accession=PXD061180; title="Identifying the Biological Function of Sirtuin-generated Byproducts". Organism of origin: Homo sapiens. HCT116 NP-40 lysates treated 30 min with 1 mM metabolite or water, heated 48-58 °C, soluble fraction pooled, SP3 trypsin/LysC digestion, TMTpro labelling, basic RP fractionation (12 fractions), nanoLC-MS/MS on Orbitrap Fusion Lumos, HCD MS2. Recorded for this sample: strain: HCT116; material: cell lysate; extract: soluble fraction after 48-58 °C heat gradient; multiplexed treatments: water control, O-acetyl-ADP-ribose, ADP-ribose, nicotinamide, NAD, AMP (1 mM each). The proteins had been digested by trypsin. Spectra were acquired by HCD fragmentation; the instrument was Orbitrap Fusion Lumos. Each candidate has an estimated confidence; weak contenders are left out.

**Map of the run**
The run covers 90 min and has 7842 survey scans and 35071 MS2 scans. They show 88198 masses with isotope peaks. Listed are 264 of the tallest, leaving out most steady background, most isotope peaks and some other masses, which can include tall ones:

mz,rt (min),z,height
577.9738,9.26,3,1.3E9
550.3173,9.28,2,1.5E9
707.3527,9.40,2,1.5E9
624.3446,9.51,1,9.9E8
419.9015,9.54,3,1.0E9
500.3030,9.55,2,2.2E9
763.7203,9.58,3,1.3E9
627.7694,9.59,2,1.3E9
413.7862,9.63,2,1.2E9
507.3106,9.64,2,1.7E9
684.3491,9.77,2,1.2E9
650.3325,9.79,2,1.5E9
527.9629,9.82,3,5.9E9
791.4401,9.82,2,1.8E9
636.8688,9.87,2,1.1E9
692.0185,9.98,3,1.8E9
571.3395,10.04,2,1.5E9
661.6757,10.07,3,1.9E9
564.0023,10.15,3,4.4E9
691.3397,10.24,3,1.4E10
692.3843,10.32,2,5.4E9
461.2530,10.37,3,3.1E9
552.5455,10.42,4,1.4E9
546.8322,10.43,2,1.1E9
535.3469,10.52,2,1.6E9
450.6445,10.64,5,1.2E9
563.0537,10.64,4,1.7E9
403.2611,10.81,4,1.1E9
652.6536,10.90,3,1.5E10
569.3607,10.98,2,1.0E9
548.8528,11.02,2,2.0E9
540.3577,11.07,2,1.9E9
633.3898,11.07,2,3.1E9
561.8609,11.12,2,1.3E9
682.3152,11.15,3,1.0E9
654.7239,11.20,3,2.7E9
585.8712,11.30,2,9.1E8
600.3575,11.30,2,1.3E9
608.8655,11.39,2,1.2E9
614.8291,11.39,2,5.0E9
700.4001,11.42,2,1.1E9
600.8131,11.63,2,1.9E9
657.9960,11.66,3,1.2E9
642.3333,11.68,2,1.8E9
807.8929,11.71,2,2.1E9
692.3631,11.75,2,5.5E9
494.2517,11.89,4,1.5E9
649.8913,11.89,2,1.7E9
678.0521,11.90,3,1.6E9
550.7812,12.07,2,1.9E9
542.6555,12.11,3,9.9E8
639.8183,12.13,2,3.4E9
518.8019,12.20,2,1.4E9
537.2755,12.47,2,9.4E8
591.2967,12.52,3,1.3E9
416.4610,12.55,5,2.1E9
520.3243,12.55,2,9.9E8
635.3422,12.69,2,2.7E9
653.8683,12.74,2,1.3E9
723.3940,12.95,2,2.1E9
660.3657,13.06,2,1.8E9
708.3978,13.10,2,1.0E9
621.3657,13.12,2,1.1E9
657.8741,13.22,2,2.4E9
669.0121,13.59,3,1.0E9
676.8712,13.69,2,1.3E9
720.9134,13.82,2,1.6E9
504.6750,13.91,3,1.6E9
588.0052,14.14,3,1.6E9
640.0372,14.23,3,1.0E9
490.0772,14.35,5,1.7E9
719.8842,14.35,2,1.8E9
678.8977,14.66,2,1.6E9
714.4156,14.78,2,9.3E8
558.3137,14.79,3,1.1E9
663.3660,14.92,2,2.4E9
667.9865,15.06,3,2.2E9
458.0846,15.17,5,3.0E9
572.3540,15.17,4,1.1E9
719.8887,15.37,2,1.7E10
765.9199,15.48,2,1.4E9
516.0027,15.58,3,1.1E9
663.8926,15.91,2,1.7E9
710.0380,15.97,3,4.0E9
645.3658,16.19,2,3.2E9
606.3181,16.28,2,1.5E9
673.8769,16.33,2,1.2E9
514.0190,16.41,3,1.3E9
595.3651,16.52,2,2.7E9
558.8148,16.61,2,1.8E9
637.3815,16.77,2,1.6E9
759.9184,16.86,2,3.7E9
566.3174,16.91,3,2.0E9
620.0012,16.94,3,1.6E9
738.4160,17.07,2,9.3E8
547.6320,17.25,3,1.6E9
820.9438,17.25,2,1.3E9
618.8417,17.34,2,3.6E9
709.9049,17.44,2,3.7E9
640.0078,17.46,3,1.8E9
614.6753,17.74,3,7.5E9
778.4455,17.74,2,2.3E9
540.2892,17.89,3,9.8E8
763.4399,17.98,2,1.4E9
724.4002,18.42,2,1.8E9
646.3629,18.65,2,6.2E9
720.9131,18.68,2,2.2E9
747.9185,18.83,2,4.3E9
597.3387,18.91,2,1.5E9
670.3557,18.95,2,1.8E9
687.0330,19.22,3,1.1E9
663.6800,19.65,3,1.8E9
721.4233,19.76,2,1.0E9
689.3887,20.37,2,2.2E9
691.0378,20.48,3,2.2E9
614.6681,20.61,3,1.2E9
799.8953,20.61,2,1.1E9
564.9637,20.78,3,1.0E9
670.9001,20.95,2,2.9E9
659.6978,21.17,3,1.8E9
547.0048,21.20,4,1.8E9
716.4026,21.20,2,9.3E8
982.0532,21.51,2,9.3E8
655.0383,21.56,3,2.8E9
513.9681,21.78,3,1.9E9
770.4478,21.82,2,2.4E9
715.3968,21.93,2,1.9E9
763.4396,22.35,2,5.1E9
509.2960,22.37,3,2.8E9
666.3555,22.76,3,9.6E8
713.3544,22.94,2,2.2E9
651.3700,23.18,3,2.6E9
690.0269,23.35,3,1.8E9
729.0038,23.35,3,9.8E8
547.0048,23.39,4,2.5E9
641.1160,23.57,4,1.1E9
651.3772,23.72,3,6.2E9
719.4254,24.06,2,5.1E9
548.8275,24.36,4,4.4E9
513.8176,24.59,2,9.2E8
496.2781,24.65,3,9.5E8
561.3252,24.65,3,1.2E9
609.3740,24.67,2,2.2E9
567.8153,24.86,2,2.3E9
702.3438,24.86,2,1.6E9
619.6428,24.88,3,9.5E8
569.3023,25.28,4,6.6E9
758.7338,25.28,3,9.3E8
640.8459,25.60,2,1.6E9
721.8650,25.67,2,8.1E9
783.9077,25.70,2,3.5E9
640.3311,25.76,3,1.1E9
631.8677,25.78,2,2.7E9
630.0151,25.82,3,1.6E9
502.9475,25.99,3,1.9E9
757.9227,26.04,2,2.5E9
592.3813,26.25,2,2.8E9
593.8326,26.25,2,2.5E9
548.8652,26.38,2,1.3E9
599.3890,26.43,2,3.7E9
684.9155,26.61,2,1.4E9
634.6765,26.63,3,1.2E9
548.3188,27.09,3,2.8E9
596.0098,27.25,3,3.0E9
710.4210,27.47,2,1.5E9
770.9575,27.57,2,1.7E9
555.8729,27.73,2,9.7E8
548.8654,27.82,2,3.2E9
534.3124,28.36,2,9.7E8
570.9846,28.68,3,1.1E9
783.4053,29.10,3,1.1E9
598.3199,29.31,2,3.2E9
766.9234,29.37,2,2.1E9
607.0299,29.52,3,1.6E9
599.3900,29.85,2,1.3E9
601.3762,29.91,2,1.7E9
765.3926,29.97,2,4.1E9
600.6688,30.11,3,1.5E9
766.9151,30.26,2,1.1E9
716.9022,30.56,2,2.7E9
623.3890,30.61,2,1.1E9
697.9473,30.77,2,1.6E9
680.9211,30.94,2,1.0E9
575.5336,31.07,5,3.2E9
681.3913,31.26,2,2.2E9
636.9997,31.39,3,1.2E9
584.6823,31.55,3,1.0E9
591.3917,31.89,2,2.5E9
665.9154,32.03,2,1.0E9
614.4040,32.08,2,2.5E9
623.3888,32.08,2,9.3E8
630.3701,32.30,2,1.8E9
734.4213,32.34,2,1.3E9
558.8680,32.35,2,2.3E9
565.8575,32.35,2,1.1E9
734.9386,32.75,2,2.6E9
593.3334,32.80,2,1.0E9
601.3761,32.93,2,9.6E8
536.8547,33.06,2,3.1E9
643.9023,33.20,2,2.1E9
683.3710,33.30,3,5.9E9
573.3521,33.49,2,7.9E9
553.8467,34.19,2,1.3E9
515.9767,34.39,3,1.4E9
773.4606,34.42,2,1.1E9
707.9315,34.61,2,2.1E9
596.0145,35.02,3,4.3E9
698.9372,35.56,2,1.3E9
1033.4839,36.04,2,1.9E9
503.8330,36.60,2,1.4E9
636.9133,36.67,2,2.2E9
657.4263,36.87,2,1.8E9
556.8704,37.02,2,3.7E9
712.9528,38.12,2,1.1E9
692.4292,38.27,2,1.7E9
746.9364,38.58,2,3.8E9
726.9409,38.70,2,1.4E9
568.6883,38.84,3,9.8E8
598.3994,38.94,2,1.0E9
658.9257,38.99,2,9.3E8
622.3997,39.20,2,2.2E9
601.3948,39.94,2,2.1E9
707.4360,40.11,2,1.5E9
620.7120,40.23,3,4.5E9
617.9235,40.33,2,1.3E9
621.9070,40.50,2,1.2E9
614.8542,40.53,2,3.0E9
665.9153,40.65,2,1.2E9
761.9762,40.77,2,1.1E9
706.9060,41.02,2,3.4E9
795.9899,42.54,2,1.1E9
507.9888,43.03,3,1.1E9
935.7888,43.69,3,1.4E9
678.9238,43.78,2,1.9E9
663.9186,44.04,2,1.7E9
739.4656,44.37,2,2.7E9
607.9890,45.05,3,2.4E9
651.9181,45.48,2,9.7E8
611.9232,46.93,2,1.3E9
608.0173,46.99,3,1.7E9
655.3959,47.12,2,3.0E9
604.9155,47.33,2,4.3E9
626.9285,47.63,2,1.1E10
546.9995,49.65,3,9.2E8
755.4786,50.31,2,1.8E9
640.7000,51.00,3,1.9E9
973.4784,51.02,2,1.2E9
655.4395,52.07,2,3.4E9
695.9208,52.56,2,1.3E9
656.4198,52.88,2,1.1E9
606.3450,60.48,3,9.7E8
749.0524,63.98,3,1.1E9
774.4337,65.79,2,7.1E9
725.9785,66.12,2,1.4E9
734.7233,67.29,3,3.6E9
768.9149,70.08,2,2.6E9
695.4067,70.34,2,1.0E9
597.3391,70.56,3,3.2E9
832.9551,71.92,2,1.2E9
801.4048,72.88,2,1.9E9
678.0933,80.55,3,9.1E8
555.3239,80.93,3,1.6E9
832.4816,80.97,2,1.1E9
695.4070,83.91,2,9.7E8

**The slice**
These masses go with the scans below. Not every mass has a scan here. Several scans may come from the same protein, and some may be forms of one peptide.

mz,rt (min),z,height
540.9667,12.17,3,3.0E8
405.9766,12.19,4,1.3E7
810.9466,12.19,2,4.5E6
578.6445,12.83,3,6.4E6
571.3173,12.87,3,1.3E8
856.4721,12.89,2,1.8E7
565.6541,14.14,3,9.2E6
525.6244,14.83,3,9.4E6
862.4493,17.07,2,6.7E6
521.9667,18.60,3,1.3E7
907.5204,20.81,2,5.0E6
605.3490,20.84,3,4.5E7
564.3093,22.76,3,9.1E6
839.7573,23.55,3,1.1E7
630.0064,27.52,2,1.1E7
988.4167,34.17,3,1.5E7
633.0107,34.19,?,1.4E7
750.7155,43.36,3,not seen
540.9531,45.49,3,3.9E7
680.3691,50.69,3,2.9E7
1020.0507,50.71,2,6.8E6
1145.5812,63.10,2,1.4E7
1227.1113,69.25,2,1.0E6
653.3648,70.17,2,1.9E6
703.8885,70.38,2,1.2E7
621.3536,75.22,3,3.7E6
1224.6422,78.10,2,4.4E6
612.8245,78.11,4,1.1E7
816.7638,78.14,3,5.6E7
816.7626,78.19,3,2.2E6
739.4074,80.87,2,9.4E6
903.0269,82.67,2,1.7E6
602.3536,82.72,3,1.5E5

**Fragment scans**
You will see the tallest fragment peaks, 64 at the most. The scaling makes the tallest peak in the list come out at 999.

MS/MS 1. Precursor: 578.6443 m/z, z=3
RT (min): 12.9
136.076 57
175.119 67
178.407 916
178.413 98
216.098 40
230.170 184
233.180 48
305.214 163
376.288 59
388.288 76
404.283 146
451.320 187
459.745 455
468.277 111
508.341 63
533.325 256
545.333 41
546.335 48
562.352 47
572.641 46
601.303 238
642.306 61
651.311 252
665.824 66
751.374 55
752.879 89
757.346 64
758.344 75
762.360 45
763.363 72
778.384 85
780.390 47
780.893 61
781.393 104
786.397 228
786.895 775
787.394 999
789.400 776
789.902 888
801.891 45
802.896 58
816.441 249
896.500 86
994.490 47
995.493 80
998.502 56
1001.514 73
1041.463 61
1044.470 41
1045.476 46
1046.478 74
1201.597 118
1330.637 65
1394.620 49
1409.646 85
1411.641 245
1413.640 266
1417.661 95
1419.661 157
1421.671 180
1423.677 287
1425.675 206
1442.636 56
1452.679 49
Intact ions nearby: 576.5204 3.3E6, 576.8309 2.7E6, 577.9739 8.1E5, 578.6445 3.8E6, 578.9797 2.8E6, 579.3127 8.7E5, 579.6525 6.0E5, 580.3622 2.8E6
Peptide: [+304.2071]-VEPADASGTEK[+304.2071] + a sodium ion in place of a proton (+21.982 Da) (site open) (confidence 40%)
From: 4-trimethylaminobutyraldehyde dehydrogenase (ALDH9A1, P49189), if the peptide is right
Labelled peaks: 451.320 y1; 896.500 y6; 1201.597 y9; 601.303 y9++; 1330.637 y10; 665.824 y10++; 404.283 b1; 533.325 b2; 562.352 y2-H2O; 376.288 a1; 572.641 precursor-H2O+++; 305.214 tag ion

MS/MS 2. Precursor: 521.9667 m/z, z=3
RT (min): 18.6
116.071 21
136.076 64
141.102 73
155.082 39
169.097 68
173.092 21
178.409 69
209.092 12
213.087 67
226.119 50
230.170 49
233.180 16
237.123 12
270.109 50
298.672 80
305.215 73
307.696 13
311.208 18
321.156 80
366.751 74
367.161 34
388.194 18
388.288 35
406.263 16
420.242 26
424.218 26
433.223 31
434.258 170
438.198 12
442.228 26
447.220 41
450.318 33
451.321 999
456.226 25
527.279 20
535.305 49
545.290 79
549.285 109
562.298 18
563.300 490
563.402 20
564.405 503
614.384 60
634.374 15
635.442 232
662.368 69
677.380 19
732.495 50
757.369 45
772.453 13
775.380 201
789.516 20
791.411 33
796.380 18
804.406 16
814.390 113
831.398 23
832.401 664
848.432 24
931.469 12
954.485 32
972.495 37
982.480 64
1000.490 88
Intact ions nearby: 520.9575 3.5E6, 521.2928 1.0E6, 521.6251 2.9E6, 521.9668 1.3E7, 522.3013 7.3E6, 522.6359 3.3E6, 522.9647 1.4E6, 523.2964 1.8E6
Peptide: [+304.2071]-EEPDGPALK[+304.2071] (confidence 99%)
From: Zinc finger MIZ domain-containing protein 2 (ZMIZ2, Q8NF64)
Labelled peaks: 451.321 y1; 564.405 y2; 635.442 y3; 732.495 y4; 366.751 y4++; 789.516 y5; 434.258 b1; 563.300 b2; 775.380 b4; 832.401 b5; 1000.490 b7; 545.290 b2-H2O; 757.369 b4-H2O; 814.390 b5-H2O; 982.480 b7-H2O; 406.263 a1; 535.305 a2; 804.406 a5; 972.495 a7; 141.102 PA-CO internal; 155.082 GP internal; 169.097 PA internal; 213.087 PD internal; 226.119 GPA internal; 270.109 PDG internal; 367.161 PDGP internal; 438.198 PDGPA internal; 305.215 tag ion

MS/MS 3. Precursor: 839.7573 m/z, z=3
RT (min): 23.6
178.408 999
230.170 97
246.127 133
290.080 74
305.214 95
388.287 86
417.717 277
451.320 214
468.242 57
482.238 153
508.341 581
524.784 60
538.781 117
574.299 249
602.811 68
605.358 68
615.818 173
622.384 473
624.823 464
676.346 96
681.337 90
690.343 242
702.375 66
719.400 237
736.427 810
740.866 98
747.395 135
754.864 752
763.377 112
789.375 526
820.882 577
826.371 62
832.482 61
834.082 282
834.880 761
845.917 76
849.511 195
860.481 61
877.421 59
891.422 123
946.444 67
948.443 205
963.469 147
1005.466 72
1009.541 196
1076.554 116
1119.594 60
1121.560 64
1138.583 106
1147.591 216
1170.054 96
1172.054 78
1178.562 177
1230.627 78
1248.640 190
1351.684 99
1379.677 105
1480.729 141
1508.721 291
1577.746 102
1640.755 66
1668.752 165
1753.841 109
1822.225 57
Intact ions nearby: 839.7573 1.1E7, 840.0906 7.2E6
Peptide: [+304.2071]-EREDEIATMEC[+57.0215]INNGK[+304.2071] (confidence 98%)
From: 4-trimethylaminobutyraldehyde dehydrogenase (ALDH9A1, P49189)
Labelled peaks: 451.320 y1; 508.341 y2; 622.384 y3; 736.427 y4; 849.511 y5; 1009.541 y6; 1138.583 y7; 719.400 b3; 417.717 b4++; 963.469 b5; 482.238 b5++; 1076.554 b6; 538.781 b6++; 1147.591 b7; 574.299 b7++; 1248.640 b8; 624.823 b8++; 1379.677 b9; 690.343 b9++; 1508.721 b10; 754.864 b10++; 1668.752 b11; 834.880 b11++; 891.422 b12++; 948.443 b13++; 1005.466 b14++; 605.358 y3-NH3; 832.482 y5-NH3; 1121.560 y7-NH3; 702.375 b3-NH3; 946.444 b5-NH3; 1230.627 b8-H2O; 615.818 b8-H2O++; 681.337 b9-H2O++; 826.371 b11-NH3++; 1119.594 a7; 1351.684 a9; 1480.729 a10; 1640.755 a11; 834.082 precursor-NH3+++; 290.080 EC[+57.0215] internal; 305.214 tag ion

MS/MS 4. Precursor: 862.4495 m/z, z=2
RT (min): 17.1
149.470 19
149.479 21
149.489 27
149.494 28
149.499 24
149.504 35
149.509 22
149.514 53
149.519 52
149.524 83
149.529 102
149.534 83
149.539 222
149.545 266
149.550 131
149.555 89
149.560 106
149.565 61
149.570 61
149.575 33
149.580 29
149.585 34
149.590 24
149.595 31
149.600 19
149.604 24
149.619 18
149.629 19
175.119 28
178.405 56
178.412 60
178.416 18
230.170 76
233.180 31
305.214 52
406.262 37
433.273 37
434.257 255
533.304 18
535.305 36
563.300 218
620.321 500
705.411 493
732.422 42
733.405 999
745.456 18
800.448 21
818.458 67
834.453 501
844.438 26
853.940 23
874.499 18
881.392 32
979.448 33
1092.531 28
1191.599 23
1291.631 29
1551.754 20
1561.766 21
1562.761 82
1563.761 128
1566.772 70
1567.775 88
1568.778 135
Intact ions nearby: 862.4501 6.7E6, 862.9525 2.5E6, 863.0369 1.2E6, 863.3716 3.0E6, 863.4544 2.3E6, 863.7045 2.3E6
Peptide: [+304.2071]-QQC[+57.0215]EELVTGTVR (confidence 90%)
From: Sorting nexin-4 (SNX4, O95219)
Labelled peaks: 175.119 y1; 533.304 y5; 745.456 y7; 874.499 y8; 1291.631 y11; 433.273 b1; 979.448 b5; 1092.531 b6; 1191.599 b7; 853.940 precursor-NH3++; 305.214 tag ion

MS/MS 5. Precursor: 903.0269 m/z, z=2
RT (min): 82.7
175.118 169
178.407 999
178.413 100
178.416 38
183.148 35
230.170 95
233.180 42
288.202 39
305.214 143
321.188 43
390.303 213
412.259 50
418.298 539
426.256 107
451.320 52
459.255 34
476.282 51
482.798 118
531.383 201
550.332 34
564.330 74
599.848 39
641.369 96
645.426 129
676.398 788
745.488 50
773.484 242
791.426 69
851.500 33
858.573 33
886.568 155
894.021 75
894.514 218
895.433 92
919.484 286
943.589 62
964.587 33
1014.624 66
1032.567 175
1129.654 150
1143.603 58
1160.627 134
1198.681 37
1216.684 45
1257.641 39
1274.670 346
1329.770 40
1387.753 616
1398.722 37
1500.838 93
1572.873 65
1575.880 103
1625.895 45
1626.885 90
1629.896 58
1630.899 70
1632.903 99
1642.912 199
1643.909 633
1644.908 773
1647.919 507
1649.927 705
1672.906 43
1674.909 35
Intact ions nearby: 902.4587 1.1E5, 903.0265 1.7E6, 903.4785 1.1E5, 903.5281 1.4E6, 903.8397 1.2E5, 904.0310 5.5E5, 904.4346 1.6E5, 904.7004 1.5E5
Peptide: [+304.2071]-ILNQLGADSLTSLR (confidence 99%)
From: Transcription factor BTF3 (BTF3, P20290)
Labelled peaks: 175.118 y1; 288.202 y2; 476.282 y4; 676.398 y6; 791.426 y7; 919.484 y9; 1032.567 y10; 1160.627 y11; 1274.670 y12; 1387.753 y13; 418.298 b1; 531.383 b2; 645.426 b3; 773.484 b4; 886.568 b5; 943.589 b6; 1014.624 b7; 1129.654 b8; 1216.684 b9; 1329.770 b10; 459.255 y4-NH3; 1143.603 y11-NH3; 1257.641 y12-NH3; 1198.681 b9-H2O; 390.303 a1; 745.488 a4; 858.573 a5; 894.021 precursor-H2O++; 894.514 precursor-NH3++; 305.214 tag ion

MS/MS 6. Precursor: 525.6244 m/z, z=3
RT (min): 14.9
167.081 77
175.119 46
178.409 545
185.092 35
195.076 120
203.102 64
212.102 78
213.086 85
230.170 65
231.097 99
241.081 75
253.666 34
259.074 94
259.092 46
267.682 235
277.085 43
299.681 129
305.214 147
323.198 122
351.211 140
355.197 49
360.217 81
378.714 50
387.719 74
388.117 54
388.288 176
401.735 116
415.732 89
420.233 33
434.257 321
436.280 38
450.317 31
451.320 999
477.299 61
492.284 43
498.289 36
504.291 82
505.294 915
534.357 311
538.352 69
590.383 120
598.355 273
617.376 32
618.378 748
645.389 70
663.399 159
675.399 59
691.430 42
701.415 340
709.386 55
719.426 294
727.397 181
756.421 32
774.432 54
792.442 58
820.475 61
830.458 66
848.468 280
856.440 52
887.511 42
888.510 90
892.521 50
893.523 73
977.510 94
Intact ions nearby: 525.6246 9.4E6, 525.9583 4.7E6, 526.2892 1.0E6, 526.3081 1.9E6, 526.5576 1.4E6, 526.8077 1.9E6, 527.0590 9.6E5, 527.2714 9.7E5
Peptide: [+304.2071]-EALTEEM[+15.9949]K[+304.2071] (confidence 99%)
From: Protein phosphatase 1 regulatory subunit 21 (PPP1R21, Q6ZMI0)
Labelled peaks: 451.320 y1; 598.355 y2; 299.681 y2++; 727.397 y3; 856.440 y4; 434.257 b1; 505.294 b2; 618.378 b3; 719.426 b4; 848.468 b5; 977.510 b6; 534.357 y2-CH4SO; 267.682 y2-CH4SO++; 663.399 y3-CH4SO; 709.386 y3-H2O; 355.197 y3-H2O++; 792.442 y4-CH4SO; 701.415 b4-H2O; 830.458 b5-H2O; 477.299 a2; 590.383 a3; 691.430 a4; 820.475 a5; 504.291 precursor-CH4SO+++; 203.102 TE-CO internal; 213.086 TE-H2O internal; 231.097 TE internal; 241.081 EE-H2O internal; 259.074 EM[+15.9949]-H2O internal; 259.092 EE internal; 277.085 EM[+15.9949] internal; 305.214 tag ion

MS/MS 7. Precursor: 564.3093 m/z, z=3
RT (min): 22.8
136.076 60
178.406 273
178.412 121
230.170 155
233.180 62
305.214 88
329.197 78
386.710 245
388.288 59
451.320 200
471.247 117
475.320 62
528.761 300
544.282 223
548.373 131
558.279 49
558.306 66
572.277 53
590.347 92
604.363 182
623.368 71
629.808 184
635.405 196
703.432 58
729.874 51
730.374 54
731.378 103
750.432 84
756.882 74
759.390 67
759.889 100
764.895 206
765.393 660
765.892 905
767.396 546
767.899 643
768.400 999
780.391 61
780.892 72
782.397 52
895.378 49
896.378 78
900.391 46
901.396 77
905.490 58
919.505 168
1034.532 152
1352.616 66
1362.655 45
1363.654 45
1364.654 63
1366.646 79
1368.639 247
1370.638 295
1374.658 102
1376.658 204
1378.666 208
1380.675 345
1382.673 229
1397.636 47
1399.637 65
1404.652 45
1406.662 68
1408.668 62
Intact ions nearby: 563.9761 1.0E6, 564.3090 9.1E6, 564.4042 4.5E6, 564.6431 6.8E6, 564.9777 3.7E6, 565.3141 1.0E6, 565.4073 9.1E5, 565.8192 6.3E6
Peptide: [+304.2071]-GLEVTDDSPK[+304.2071] with a sodium ion in place of a proton (+21.982 Da) (unlocalised) (confidence 40%)
From: Alanine--tRNA ligase, cytoplasmic (AARS1, P49588), if the peptide is right
Labelled peaks: 451.320 y1; 548.373 y2; 635.405 y3; 386.710 y4++; 544.282 y7++; 475.320 b2; 604.363 b3; 703.432 b4; 919.505 b6; 558.306 precursor-H2O+++; 305.214 tag ion

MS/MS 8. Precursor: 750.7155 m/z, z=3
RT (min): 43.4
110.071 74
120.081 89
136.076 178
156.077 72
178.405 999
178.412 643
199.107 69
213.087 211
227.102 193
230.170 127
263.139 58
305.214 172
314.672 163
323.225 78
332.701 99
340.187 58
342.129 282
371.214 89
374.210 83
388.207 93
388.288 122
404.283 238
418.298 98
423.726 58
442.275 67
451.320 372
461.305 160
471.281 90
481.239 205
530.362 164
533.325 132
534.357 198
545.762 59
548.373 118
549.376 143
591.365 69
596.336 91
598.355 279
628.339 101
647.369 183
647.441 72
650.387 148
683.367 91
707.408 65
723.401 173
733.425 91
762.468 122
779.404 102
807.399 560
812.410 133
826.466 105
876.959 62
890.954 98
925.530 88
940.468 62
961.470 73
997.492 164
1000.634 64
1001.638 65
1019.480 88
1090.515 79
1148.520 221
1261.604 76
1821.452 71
Peptide: [+304.2071]-VENC[+57.0215]PDELYDIM[+15.9949]K[+304.2071] (confidence 99%)
From: Tyrosine-protein kinase Lyn (LYN, P07948)
Labelled peaks: 451.320 y1; 598.355 y2; 826.466 y4; 404.283 b1; 533.325 b2; 647.369 b3; 807.399 b4; 1019.480 b6; 1148.520 b7; 1261.604 b8; 534.357 y2-CH4SO; 647.441 y3-CH4SO; 762.468 y4-CH4SO; 925.530 y5-CH4SO; 779.404 a4; 342.129 PDE internal; 136.076 imm Y; 305.214 tag ion

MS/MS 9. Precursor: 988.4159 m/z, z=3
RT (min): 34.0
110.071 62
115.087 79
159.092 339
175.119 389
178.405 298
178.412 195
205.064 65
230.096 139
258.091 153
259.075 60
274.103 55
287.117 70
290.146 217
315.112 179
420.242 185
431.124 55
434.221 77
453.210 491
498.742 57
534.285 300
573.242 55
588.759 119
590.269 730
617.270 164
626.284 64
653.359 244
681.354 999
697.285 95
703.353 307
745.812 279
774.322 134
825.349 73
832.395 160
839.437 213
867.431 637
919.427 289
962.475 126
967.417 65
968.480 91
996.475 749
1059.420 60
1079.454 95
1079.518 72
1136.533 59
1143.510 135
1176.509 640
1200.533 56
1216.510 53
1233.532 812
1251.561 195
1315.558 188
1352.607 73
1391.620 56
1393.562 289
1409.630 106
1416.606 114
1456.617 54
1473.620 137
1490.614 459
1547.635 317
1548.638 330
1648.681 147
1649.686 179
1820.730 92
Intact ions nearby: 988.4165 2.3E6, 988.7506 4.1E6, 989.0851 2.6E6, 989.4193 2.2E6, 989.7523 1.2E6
Peptide: [+304.2071]-DNFWEM[+15.9949]GDTGPC[+57.0215]GPC[+57.0215]SEIHYDR (confidence 99%)
From: Alanine--tRNA ligase, cytoplasmic (AARS1, P49588)
Labelled peaks: 175.119 y1; 290.146 y2; 453.210 y3; 590.269 y4; 703.353 y5; 832.395 y6; 919.427 y7; 1079.454 y8; 1176.509 y9; 588.759 y9++; 1233.532 y10; 617.270 y10++; 1393.562 y11; 697.285 y11++; 1490.614 y12; 745.812 y12++; 1547.635 y13; 774.322 y13++; 1648.681 y14; 1820.730 y16; 420.242 b1; 534.285 b2; 681.354 b3; 867.431 b4; 996.475 b5; 1143.510 b6; 1200.533 b7; 1315.558 b8; 1416.606 b9; 1473.620 b10; 573.242 y4-NH3; 1216.510 y10-NH3; 1079.518 b6-CH4SO; 1136.533 b7-CH4SO; 1251.561 b8-CH4SO; 1352.607 b9-CH4SO; 1409.630 b10-CH4SO; 653.359 a3; 839.437 a4; 968.480 a5; 205.064 M[+15.9949]G internal; 230.096 PC[+57.0215]-CO internal; 258.091 PC[+57.0215] internal; 274.103 GDT internal; 315.112 GPC[+57.0215] internal; 110.071 imm H; 159.092 imm W; 1548.638 y13 13C; 1649.686 y14 13C

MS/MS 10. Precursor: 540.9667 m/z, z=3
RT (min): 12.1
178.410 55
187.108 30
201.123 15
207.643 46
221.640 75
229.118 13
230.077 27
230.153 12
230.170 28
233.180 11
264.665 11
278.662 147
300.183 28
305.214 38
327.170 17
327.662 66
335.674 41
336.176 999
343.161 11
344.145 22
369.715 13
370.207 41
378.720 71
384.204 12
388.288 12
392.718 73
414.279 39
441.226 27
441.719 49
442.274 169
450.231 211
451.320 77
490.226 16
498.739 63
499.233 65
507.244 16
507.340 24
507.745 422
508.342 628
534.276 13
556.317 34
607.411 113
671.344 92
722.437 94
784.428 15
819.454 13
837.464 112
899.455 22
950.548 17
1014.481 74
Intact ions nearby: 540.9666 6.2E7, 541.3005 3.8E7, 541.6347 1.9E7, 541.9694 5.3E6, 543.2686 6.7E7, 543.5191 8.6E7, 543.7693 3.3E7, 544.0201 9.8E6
Peptide: [+304.2071]-HNDLDDVGK[+304.2071] (confidence 99%)
From: Alanine--tRNA ligase, cytoplasmic (AARS1, P49588)
Labelled peaks: 451.320 y1; 508.342 y2; 607.411 y3; 722.437 y4; 837.464 y5; 950.548 y6; 442.274 b1; 221.640 b1++; 556.317 b2; 278.662 b2++; 671.344 b3; 336.176 b3++; 784.428 b4; 392.718 b4++; 899.455 b5; 450.231 b5++; 1014.481 b6; 507.745 b6++; 819.454 y5-H2O; 327.170 b3-H2O++; 327.662 b3-NH3++; 384.204 b4-NH3++; 441.226 b5-H2O++; 441.719 b5-NH3++; 498.739 b6-H2O++; 499.233 b6-NH3++; 414.279 a1; 201.123 DL-CO internal; 229.118 DL internal; 230.077 ND internal; 343.161 NDL internal; 344.145 DLD internal; 305.214 tag ion

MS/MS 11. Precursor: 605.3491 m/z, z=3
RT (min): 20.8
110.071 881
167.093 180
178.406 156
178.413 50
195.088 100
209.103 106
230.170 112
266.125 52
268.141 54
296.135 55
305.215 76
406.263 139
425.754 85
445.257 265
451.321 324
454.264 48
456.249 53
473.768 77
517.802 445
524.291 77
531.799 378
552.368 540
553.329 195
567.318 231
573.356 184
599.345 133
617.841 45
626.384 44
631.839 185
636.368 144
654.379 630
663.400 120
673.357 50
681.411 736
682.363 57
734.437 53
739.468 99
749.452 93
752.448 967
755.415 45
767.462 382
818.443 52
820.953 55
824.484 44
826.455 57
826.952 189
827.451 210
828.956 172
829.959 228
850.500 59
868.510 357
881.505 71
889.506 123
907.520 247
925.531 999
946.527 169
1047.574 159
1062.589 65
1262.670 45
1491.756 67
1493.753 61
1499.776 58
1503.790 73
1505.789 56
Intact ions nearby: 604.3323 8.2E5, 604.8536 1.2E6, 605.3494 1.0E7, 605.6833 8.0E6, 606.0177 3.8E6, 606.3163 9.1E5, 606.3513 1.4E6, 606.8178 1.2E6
Peptide: [+304.2071]-TFTITGHAETK[+304.2071] (confidence 99%)
From: Transcription factor BTF3 (BTF3, P20290)
Labelled peaks: 451.321 y1; 552.368 y2; 681.411 y3; 752.448 y4; 889.506 y5; 445.257 y5++; 946.527 y6; 473.768 y6++; 1047.574 y7; 524.291 y7++; 406.263 b1; 553.329 b2; 654.379 b3; 767.462 b4; 868.510 b5; 925.531 b6; 1062.589 b7; 531.799 b7++; 567.318 b8++; 1262.670 b9; 631.839 b9++; 682.363 b10++; 663.400 y3-H2O; 734.437 y4-H2O; 636.368 b3-H2O; 749.452 b4-H2O; 850.500 b5-H2O; 907.520 b6-H2O; 673.357 b10-H2O++; 626.384 a3; 739.468 a4; 599.345 precursor-H2O+++; 167.093 GH-CO internal; 195.088 GH internal; 209.103 HA internal; 266.125 GHA internal; 296.135 TGH internal; 110.071 imm H; 305.215 tag ion

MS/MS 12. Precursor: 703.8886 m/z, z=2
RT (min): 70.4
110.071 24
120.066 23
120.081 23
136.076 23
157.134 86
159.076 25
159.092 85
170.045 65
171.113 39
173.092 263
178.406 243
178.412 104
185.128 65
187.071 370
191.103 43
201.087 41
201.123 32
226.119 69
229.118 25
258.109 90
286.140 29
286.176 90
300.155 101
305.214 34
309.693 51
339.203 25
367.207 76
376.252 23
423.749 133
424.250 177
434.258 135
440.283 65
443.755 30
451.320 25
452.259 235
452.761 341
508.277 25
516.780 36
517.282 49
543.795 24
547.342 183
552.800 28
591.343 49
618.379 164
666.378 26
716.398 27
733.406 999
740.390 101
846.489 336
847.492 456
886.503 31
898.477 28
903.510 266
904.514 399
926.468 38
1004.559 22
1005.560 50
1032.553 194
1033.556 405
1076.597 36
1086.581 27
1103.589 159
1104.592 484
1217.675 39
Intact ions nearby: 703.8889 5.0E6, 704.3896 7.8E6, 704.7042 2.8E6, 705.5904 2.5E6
Peptide: [+304.2071]-EIADLGEALAT (confidence 99%)
From: Alanine--tRNA ligase, cytoplasmic (AARS1, P49588)
Labelled peaks: 120.066 y1; 191.103 y2; 434.258 b1; 547.342 b2; 618.379 b3; 733.406 b4; 846.489 b5; 903.510 b6; 1032.553 b7; 1103.589 b8; 173.092 y2-H2O; 286.176 y3-H2O; 1004.559 a7; 258.109 GEA internal; 286.140 DLG internal; 300.155 IAD internal; 305.214 tag ion

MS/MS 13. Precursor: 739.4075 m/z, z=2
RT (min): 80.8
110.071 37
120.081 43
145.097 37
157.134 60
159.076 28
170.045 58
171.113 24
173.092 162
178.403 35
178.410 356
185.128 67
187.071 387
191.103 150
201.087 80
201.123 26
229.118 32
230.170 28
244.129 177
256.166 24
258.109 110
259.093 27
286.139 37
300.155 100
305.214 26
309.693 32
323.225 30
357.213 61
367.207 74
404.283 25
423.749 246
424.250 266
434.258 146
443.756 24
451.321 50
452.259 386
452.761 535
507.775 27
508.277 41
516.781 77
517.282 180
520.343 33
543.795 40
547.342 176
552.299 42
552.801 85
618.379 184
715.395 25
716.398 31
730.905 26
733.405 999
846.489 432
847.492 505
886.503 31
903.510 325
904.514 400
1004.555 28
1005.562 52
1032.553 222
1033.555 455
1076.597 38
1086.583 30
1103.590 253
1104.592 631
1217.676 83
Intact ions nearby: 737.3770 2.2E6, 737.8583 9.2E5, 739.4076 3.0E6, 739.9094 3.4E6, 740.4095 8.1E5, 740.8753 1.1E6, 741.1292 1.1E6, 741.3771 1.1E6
Against scan 12, this peptide measures about 71.04 Da heavier. Shared peaks include that scan's b1, b2, b3, b4, b5, b6, b7 and b8. Moved by the same mass: scan 12's y1 to 191.103 (y2 here).
Peptide: [+304.2071]-EIADLGEALATA (confidence 99%)
From: Alanine--tRNA ligase, cytoplasmic (AARS1, P49588)
Labelled peaks: 191.103 y2; 434.258 b1; 547.342 b2; 618.379 b3; 733.405 b4; 846.489 b5; 903.510 b6; 1032.553 b7; 1103.590 b8; 173.092 y2-H2O; 244.129 y3-H2O; 357.213 y4-H2O; 715.395 b4-H2O; 1004.555 a7; 256.166 ALA internal; 258.109 GEA internal; 286.139 DLG internal; 300.155 IAD internal; 305.214 tag ion

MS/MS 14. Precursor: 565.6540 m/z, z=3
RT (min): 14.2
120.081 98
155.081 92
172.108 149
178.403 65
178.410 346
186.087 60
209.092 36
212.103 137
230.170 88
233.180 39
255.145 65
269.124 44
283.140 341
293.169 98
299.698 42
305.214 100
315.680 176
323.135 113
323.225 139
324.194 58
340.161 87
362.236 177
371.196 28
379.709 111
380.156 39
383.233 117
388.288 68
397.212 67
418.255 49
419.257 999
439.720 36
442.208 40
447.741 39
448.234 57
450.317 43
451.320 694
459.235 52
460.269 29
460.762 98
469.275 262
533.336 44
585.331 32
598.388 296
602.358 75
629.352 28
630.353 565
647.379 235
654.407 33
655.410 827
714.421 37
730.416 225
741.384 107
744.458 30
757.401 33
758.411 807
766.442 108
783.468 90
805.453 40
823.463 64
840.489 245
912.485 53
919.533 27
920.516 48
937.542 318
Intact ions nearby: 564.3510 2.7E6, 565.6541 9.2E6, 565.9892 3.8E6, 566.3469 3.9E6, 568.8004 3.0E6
Peptide: [+304.2071]-GGPNQPGQGFK[+304.2071] (confidence 99%)
From: Transcription elongation factor A protein-like 8 (TCEAL8, Q8IYN2)
Labelled peaks: 451.320 y1; 598.388 y2; 299.698 y2++; 655.410 y3; 783.468 y4; 840.489 y5; 937.542 y6; 469.275 y6++; 362.236 b1; 419.257 b2; 630.353 b4; 758.411 b5; 912.485 b7; 766.442 y4-NH3; 823.463 y5-NH3; 920.516 y6-NH3; 460.762 y6-NH3++; 741.384 b5-NH3; 602.358 a4; 730.416 a5; 155.081 GP internal; 186.087 GQ internal; 212.103 PN internal; 269.124 GPN internal; 283.140 QPG internal; 340.161 PNQ internal; 120.081 imm F; 305.214 tag ion

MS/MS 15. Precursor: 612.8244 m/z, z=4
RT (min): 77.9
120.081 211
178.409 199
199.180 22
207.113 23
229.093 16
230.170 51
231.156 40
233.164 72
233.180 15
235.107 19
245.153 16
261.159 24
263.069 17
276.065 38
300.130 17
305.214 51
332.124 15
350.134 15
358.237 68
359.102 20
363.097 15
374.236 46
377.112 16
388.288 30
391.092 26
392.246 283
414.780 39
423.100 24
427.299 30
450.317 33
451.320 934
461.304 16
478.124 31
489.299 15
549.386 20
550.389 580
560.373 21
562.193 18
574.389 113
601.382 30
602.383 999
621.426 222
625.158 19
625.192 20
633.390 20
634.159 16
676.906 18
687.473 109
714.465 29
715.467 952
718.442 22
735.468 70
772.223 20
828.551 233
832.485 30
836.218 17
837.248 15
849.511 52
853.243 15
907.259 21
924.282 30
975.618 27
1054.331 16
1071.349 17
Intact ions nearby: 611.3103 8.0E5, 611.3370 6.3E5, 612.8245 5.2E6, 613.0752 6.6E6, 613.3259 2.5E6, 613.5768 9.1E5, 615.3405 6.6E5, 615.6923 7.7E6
Peptide: [+304.2071]-SPLIIFSDC[+57.0215]DM[+15.9949]NNAVK[+304.2071] (confidence 99%)
From: 4-trimethylaminobutyraldehyde dehydrogenase (ALDH9A1, P49189)
Labelled peaks: 451.320 y1; 550.389 y2; 621.426 y3; 735.468 y4; 849.511 y5; 392.246 b1; 489.299 b2; 602.383 b3; 715.467 b4; 828.551 b5; 975.618 b6; 718.442 y4-NH3; 832.485 y5-NH3; 461.304 a2; 574.389 a3; 687.473 a4; 207.113 FS-CO internal; 229.093 NN internal; 233.164 IF-CO internal; 235.107 FS internal; 261.159 IF internal; 263.069 DM[+15.9949] internal; 276.065 DC[+57.0215] internal; 300.130 NNA internal; 332.124 FSD-H2O internal; 350.134 FSD internal; 363.097 SDC[+57.0215] internal; 377.112 DM[+15.9949]N internal; 391.092 DC[+57.0215]D internal; 423.100 C[+57.0215]DM[+15.9949] internal; 478.124 SDC[+57.0215]D internal; 120.081 imm F; 305.214 tag ion

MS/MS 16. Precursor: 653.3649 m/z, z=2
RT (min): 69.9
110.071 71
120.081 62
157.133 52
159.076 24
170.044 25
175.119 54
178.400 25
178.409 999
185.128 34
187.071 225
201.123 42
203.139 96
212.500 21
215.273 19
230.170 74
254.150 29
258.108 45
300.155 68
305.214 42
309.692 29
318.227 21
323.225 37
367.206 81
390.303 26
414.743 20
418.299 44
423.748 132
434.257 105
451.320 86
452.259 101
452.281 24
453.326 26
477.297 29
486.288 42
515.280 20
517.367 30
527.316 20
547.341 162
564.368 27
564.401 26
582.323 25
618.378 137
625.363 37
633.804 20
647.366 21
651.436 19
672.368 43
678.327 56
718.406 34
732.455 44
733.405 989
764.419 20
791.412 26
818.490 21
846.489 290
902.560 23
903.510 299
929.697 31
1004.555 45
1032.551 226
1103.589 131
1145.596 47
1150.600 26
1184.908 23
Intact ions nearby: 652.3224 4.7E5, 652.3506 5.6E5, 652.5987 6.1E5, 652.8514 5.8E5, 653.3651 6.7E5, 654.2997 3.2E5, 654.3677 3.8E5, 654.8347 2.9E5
Compared with scan 12, this peptide measures about 101.05 Da lighter. Recurring here: that scan's b1, b2, b3, b4, b5, b6, b7 and b8.
Peptide: [+304.2071]-EIADLGEALA (confidence 99%)
From: Alanine--tRNA ligase, cytoplasmic (AARS1, P49588)
Labelled peaks: 203.139 y2; 434.257 b1; 547.341 b2; 618.378 b3; 733.405 b4; 846.489 b5; 903.510 b6; 1032.551 b7; 1103.589 b8; 185.128 y2-H2O; 818.490 a5; 1004.555 a7; 159.076 AD-CO internal; 187.071 AD internal; 258.108 GEA internal; 300.155 IAD internal; 305.214 tag ion

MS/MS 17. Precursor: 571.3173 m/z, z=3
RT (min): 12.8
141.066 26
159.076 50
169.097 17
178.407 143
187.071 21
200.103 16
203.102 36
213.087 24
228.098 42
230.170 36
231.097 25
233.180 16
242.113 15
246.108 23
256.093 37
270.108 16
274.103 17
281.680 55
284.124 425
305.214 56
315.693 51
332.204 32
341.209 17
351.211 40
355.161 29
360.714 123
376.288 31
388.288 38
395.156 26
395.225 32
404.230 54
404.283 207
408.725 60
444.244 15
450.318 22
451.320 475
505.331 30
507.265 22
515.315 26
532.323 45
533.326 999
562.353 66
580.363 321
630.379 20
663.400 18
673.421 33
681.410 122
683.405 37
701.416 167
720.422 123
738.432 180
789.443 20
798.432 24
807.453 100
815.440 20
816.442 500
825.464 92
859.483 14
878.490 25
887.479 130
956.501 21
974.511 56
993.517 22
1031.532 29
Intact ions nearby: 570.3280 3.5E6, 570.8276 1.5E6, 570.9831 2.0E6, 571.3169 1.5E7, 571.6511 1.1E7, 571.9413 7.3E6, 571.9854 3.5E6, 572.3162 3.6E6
Peptide: [+304.2071]-VEPADASGTEK[+304.2071] (confidence 99%)
From: 4-trimethylaminobutyraldehyde dehydrogenase (ALDH9A1, P49189)
Labelled peaks: 451.320 y1; 580.363 y2; 681.410 y3; 341.209 y3++; 738.432 y4; 825.464 y5; 404.283 b1; 533.326 b2; 630.379 b3; 701.416 b4; 816.442 b5; 887.479 b6; 974.511 b7; 1031.532 b8; 562.353 y2-H2O; 281.680 y2-H2O++; 663.400 y3-H2O; 332.204 y3-H2O++; 720.422 y4-H2O; 360.714 y4-H2O++; 807.453 y5-H2O; 404.230 y5-H2O++; 878.490 y6-H2O; 993.517 y7-H2O; 515.315 b2-H2O; 683.405 b4-H2O; 798.432 b5-H2O; 956.501 b7-H2O; 376.288 a1; 505.331 a2; 673.421 a4; 859.483 a6; 141.066 AS-H2O internal; 159.076 AS internal; 169.097 PA internal; 187.071 AD internal; 203.102 TE-CO internal; 213.087 TE-H2O internal; 228.098 SGT-H2O internal; 231.097 TE internal; 246.108 SGT internal; 256.093 DAS-H2O internal; 274.103 DAS internal; 284.124 PAD internal; 355.161 PADA internal; 305.214 tag ion

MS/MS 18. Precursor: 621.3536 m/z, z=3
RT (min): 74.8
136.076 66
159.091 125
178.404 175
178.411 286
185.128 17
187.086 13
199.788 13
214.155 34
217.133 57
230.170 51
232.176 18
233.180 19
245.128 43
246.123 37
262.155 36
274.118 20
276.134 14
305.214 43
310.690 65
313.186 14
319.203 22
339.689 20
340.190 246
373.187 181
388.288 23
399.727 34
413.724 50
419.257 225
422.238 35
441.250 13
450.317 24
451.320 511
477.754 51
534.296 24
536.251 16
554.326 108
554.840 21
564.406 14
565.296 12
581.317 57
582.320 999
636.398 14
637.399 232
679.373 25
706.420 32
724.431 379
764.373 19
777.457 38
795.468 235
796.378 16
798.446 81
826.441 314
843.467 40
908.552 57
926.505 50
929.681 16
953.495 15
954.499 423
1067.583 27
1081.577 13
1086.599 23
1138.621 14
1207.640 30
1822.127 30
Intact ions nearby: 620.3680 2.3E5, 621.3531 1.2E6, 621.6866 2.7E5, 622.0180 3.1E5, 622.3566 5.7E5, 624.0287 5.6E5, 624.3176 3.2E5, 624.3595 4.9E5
Peptide: [+304.2071]-NYPFQIASWK[+304.2071] (confidence 99%)
From: 4-trimethylaminobutyraldehyde dehydrogenase (ALDH9A1, P49189)
Labelled peaks: 451.320 y1; 637.399 y2; 319.203 y2++; 724.431 y3; 795.468 y4; 908.552 y5; 419.257 b1; 582.320 b2; 679.373 b3; 826.441 b4; 954.499 b5; 1067.583 b6; 1138.621 b7; 310.690 y2-NH3++; 706.420 y3-H2O; 777.457 y4-H2O; 565.296 b2-NH3; 1207.640 b8-H2O; 554.326 a2; 798.446 a4; 926.505 a5; 185.128 IA internal; 217.133 PF-CO internal; 245.128 PF internal; 246.123 SW-CO internal; 274.118 SW internal; 276.134 FQ internal; 313.186 QIA internal; 373.187 PFQ internal; 536.251 YPFQ internal; 136.076 imm Y; 159.091 imm W; 305.214 tag ion

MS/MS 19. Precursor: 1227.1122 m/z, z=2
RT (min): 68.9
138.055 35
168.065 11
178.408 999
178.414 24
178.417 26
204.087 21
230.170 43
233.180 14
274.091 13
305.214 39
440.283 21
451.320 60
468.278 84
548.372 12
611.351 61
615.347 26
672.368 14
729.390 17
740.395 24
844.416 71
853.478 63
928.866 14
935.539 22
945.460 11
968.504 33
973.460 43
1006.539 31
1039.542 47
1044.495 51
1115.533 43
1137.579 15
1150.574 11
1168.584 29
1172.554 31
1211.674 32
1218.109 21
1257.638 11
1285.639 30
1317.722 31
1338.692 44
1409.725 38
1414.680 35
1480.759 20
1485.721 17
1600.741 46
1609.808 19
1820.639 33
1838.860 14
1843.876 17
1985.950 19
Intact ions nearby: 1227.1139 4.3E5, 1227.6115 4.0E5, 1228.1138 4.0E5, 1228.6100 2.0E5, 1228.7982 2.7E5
Peptide: [+304.2071]-YFGGDEAAGLEADLEC[+57.0215]K[+304.2071] (confidence 99%)
From: Alanine--tRNA ligase, cytoplasmic (AARS1, P49588)
Labelled peaks: 451.320 y1; 611.351 y2; 740.395 y3; 853.478 y4; 968.504 y5; 1039.542 y6; 1168.584 y7; 1338.692 y9; 1409.725 y10; 1480.759 y11; 1609.808 y12; 1985.950 y16; 468.278 b1; 615.347 b2; 672.368 b3; 729.390 b4; 844.416 b5; 973.460 b6; 1044.495 b7; 1115.533 b8; 1172.554 b9; 1285.639 b10; 1414.680 b11; 1485.721 b12; 1600.741 b13; 1150.574 y7-H2O; 440.283 a1; 945.460 a6; 1257.638 a10; 1218.109 precursor-H2O++; 305.214 tag ion

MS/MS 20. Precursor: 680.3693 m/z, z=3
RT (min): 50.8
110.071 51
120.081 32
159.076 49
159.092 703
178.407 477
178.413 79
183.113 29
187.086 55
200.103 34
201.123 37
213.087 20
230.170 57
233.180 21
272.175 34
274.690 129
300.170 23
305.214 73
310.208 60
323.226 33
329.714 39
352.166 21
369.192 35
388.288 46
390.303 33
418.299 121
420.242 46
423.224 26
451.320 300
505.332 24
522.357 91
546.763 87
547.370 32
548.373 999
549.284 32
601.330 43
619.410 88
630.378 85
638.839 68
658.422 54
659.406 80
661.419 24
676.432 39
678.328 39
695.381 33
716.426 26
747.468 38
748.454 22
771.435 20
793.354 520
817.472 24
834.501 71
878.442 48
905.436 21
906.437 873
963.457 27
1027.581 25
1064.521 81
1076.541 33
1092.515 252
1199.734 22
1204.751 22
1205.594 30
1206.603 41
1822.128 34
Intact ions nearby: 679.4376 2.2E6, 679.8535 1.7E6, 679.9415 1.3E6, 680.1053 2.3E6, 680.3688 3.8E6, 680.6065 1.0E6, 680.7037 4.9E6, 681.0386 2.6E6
Peptide: [+304.2071]-DEEDLWISAQPK[+304.2071] (confidence 99%)
From: Uncharacterized protein KIAA0040 (KIAA0040, Q15053)
Labelled peaks: 451.320 y1; 548.373 y2; 274.690 y2++; 676.432 y3; 747.468 y4; 834.501 y5; 420.242 b1; 549.284 b2; 678.328 b3; 793.354 b4; 906.437 b5; 1092.515 b6; 1205.594 b7; 658.422 y3-H2O; 659.406 y3-NH3; 817.472 y5-NH3; 878.442 a5; 1064.521 a6; 159.076 SA internal; 183.113 IS-H2O internal; 200.103 AQ internal; 201.123 IS internal; 272.175 LW-CO internal; 300.170 LW internal; 159.092 imm W; 305.214 tag ion; 1206.603 b7 13C

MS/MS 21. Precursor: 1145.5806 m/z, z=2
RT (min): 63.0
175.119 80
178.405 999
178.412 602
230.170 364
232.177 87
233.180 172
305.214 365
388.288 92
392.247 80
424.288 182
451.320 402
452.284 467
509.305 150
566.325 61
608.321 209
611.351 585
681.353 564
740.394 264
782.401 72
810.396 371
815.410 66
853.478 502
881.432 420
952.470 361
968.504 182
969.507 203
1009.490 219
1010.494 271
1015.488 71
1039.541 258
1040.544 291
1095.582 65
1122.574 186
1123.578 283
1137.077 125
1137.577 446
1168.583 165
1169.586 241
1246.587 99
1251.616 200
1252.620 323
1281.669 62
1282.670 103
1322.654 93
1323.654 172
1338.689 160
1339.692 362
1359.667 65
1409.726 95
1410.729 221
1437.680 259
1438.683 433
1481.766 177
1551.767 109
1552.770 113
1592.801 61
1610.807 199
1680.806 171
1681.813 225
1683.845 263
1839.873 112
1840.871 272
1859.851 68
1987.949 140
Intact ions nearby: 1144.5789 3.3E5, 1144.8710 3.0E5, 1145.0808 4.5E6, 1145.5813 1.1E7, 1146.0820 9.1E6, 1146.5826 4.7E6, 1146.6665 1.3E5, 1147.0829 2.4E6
Compared with scan 19, the neutral mass is about 163.06 Da lighter. Shared peaks include scan 19's y2, y3, y4, y5, y6, y7, y9 and y10. Moved by the same mass: scan 19's b2 to 452.284 (b1 here), b3 to 509.305 (b2 here), b4 to 566.325 (b3 here), b5 to 681.353 (b4 here), b6 to 810.396 (b5 here).
Peptide: [+304.2071]-FGGDEAAGLEADLEC[+57.0215]K[+304.2071] (confidence 99%)
From: Alanine--tRNA ligase, cytoplasmic (AARS1, P49588)
Labelled peaks: 451.320 y1; 611.351 y2; 740.394 y3; 853.478 y4; 968.504 y5; 1039.541 y6; 1168.583 y7; 1281.669 y8; 1338.689 y9; 1409.726 y10; 452.284 b1; 509.305 b2; 566.325 b3; 681.353 b4; 810.396 b5; 881.432 b6; 952.470 b7; 1009.490 b8; 1122.574 b9; 1251.616 b10; 1322.654 b11; 1437.680 b12; 424.288 a1; 782.401 a5; 305.214 tag ion; 969.507 y5 13C; 1010.494 b8 13C; 1040.544 y6 13C; 1438.683 b12 13C

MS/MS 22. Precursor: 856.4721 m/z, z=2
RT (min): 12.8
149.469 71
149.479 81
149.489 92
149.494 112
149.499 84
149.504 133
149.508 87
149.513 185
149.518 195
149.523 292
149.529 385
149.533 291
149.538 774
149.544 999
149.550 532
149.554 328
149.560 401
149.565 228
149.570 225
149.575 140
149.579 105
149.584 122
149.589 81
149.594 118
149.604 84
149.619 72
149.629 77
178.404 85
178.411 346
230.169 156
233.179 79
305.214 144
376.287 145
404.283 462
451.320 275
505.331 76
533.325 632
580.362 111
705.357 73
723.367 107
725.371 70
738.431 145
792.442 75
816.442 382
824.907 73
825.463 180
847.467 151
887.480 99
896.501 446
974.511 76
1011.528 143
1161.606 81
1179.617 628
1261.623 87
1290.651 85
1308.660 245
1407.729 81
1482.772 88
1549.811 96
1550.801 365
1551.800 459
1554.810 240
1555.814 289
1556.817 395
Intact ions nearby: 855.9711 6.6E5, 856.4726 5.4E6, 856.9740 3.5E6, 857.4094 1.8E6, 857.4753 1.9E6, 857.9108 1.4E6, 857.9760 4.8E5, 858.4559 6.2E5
Same neutral mass as scan 17, in a different charge state and at about the same time. Recurring here: that scan's b2, b5, b6, b7, y1, y2, y4 and y5.
Peptide: [+304.2071]-VEPADASGTEK[+304.2071] (confidence 99%)
From: 4-trimethylaminobutyraldehyde dehydrogenase (ALDH9A1, P49189)
Labelled peaks: 451.320 y1; 580.362 y2; 738.431 y4; 825.463 y5; 896.501 y6; 1011.528 y7; 1179.617 y9; 1308.660 y10; 404.283 b1; 533.325 b2; 816.442 b5; 887.480 b6; 974.511 b7; 1261.623 b10; 1161.606 y9-H2O; 1290.651 y10-H2O; 376.287 a1; 505.331 a2; 847.467 precursor-H2O++; 305.214 tag ion

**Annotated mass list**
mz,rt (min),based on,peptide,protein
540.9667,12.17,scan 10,[+304.2071]-HNDLDDVGK[+304.2071],AARS1
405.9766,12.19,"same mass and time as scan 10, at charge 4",[+304.2071]-HNDLDDVGK[+304.2071],AARS1
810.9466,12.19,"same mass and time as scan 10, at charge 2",[+304.2071]-HNDLDDVGK[+304.2071],AARS1
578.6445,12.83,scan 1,"[+304.2071]-VEPADASGTEK[+304.2071] plus a sodium ion in place of a proton (+21.982 Da), site not determined (only a guess)","ALDH9A1, if the peptide is right"
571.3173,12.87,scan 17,[+304.2071]-VEPADASGTEK[+304.2071],ALDH9A1
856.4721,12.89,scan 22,[+304.2071]-VEPADASGTEK[+304.2071],ALDH9A1
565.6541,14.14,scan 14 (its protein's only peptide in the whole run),[+304.2071]-GGPNQPGQGFK[+304.2071],TCEAL8 (rests on one peptide)
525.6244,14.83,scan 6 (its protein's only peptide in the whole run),[+304.2071]-EALTEEM[+15.9949]K[+304.2071],PPP1R21 (rests on one peptide)
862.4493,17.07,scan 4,[+304.2071]-QQC[+57.0215]EELVTGTVR,SNX4
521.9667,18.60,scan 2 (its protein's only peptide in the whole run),[+304.2071]-EEPDGPALK[+304.2071],ZMIZ2 (rests on one peptide)
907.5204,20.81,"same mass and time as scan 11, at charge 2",[+304.2071]-TFTITGHAETK[+304.2071],BTF3
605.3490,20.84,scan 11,[+304.2071]-TFTITGHAETK[+304.2071],BTF3
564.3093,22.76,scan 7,"[+304.2071]-GLEVTDDSPK[+304.2071], carrying a sodium ion in place of a proton (+21.982 Da) at an undetermined site (only a guess)","AARS1, if the peptide is right"
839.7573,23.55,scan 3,[+304.2071]-EREDEIATMEC[+57.0215]INNGK[+304.2071],ALDH9A1
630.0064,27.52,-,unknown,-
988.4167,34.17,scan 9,[+304.2071]-DNFWEM[+15.9949]GDTGPC[+57.0215]GPC[+57.0215]SEIHYDR,AARS1
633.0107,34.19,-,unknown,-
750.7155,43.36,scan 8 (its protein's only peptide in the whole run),[+304.2071]-VENC[+57.0215]PDELYDIM[+15.9949]K[+304.2071],LYN (rests on one peptide)
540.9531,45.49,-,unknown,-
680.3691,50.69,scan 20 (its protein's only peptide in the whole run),[+304.2071]-DEEDLWISAQPK[+304.2071],KIAA0040 (rests on one peptide)
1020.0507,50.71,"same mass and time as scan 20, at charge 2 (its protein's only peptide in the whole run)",[+304.2071]-DEEDLWISAQPK[+304.2071],KIAA0040 (rests on one peptide)
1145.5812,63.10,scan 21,[+304.2071]-FGGDEAAGLEADLEC[+57.0215]K[+304.2071],AARS1
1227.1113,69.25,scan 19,[+304.2071]-YFGGDEAAGLEADLEC[+57.0215]K[+304.2071],AARS1
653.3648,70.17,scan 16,[+304.2071]-EIADLGEALA,AARS1
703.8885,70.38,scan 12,[+304.2071]-EIADLGEALAT,AARS1
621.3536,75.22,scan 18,[+304.2071]-NYPFQIASWK[+304.2071],ALDH9A1
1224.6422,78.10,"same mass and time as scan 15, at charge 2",[+304.2071]-SPLIIFSDC[+57.0215]DM[+15.9949]NNAVK[+304.2071],ALDH9A1
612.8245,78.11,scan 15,[+304.2071]-SPLIIFSDC[+57.0215]DM[+15.9949]NNAVK[+304.2071],ALDH9A1
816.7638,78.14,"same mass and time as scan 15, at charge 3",[+304.2071]-SPLIIFSDC[+57.0215]DM[+15.9949]NNAVK[+304.2071],ALDH9A1
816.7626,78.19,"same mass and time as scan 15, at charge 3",[+304.2071]-SPLIIFSDC[+57.0215]DM[+15.9949]NNAVK[+304.2071],ALDH9A1
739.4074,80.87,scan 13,[+304.2071]-EIADLGEALATA,AARS1
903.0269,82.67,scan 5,[+304.2071]-ILNQLGADSLTSLR,BTF3
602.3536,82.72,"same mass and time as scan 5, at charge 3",[+304.2071]-ILNQLGADSLTSLR,BTF3

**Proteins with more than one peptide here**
- Scans 3, 15, 17, 18 and 22: 4 peptides of 4-trimethylaminobutyraldehyde dehydrogenase (ALDH9A1, P49189). These scans cover residues 20-30, 86-101, 157-166 and 259-274 of its 494 residues. Scan 1 may belong here too.
- Scans 5 and 11: 2 peptides of Transcription factor BTF3 (BTF3, P20290). These scans cover residues 131-141 and 150-163 of its 206 residues.
- Scans 9, 10, 12, 13, 16, 19 and 21: 7 peptides of Alanine--tRNA ligase, cytoplasmic (AARS1, P49588). These scans cover residues 82-90, 137-153, 173-194 and 794-805 of its 968 residues. Scan 7 may belong here too.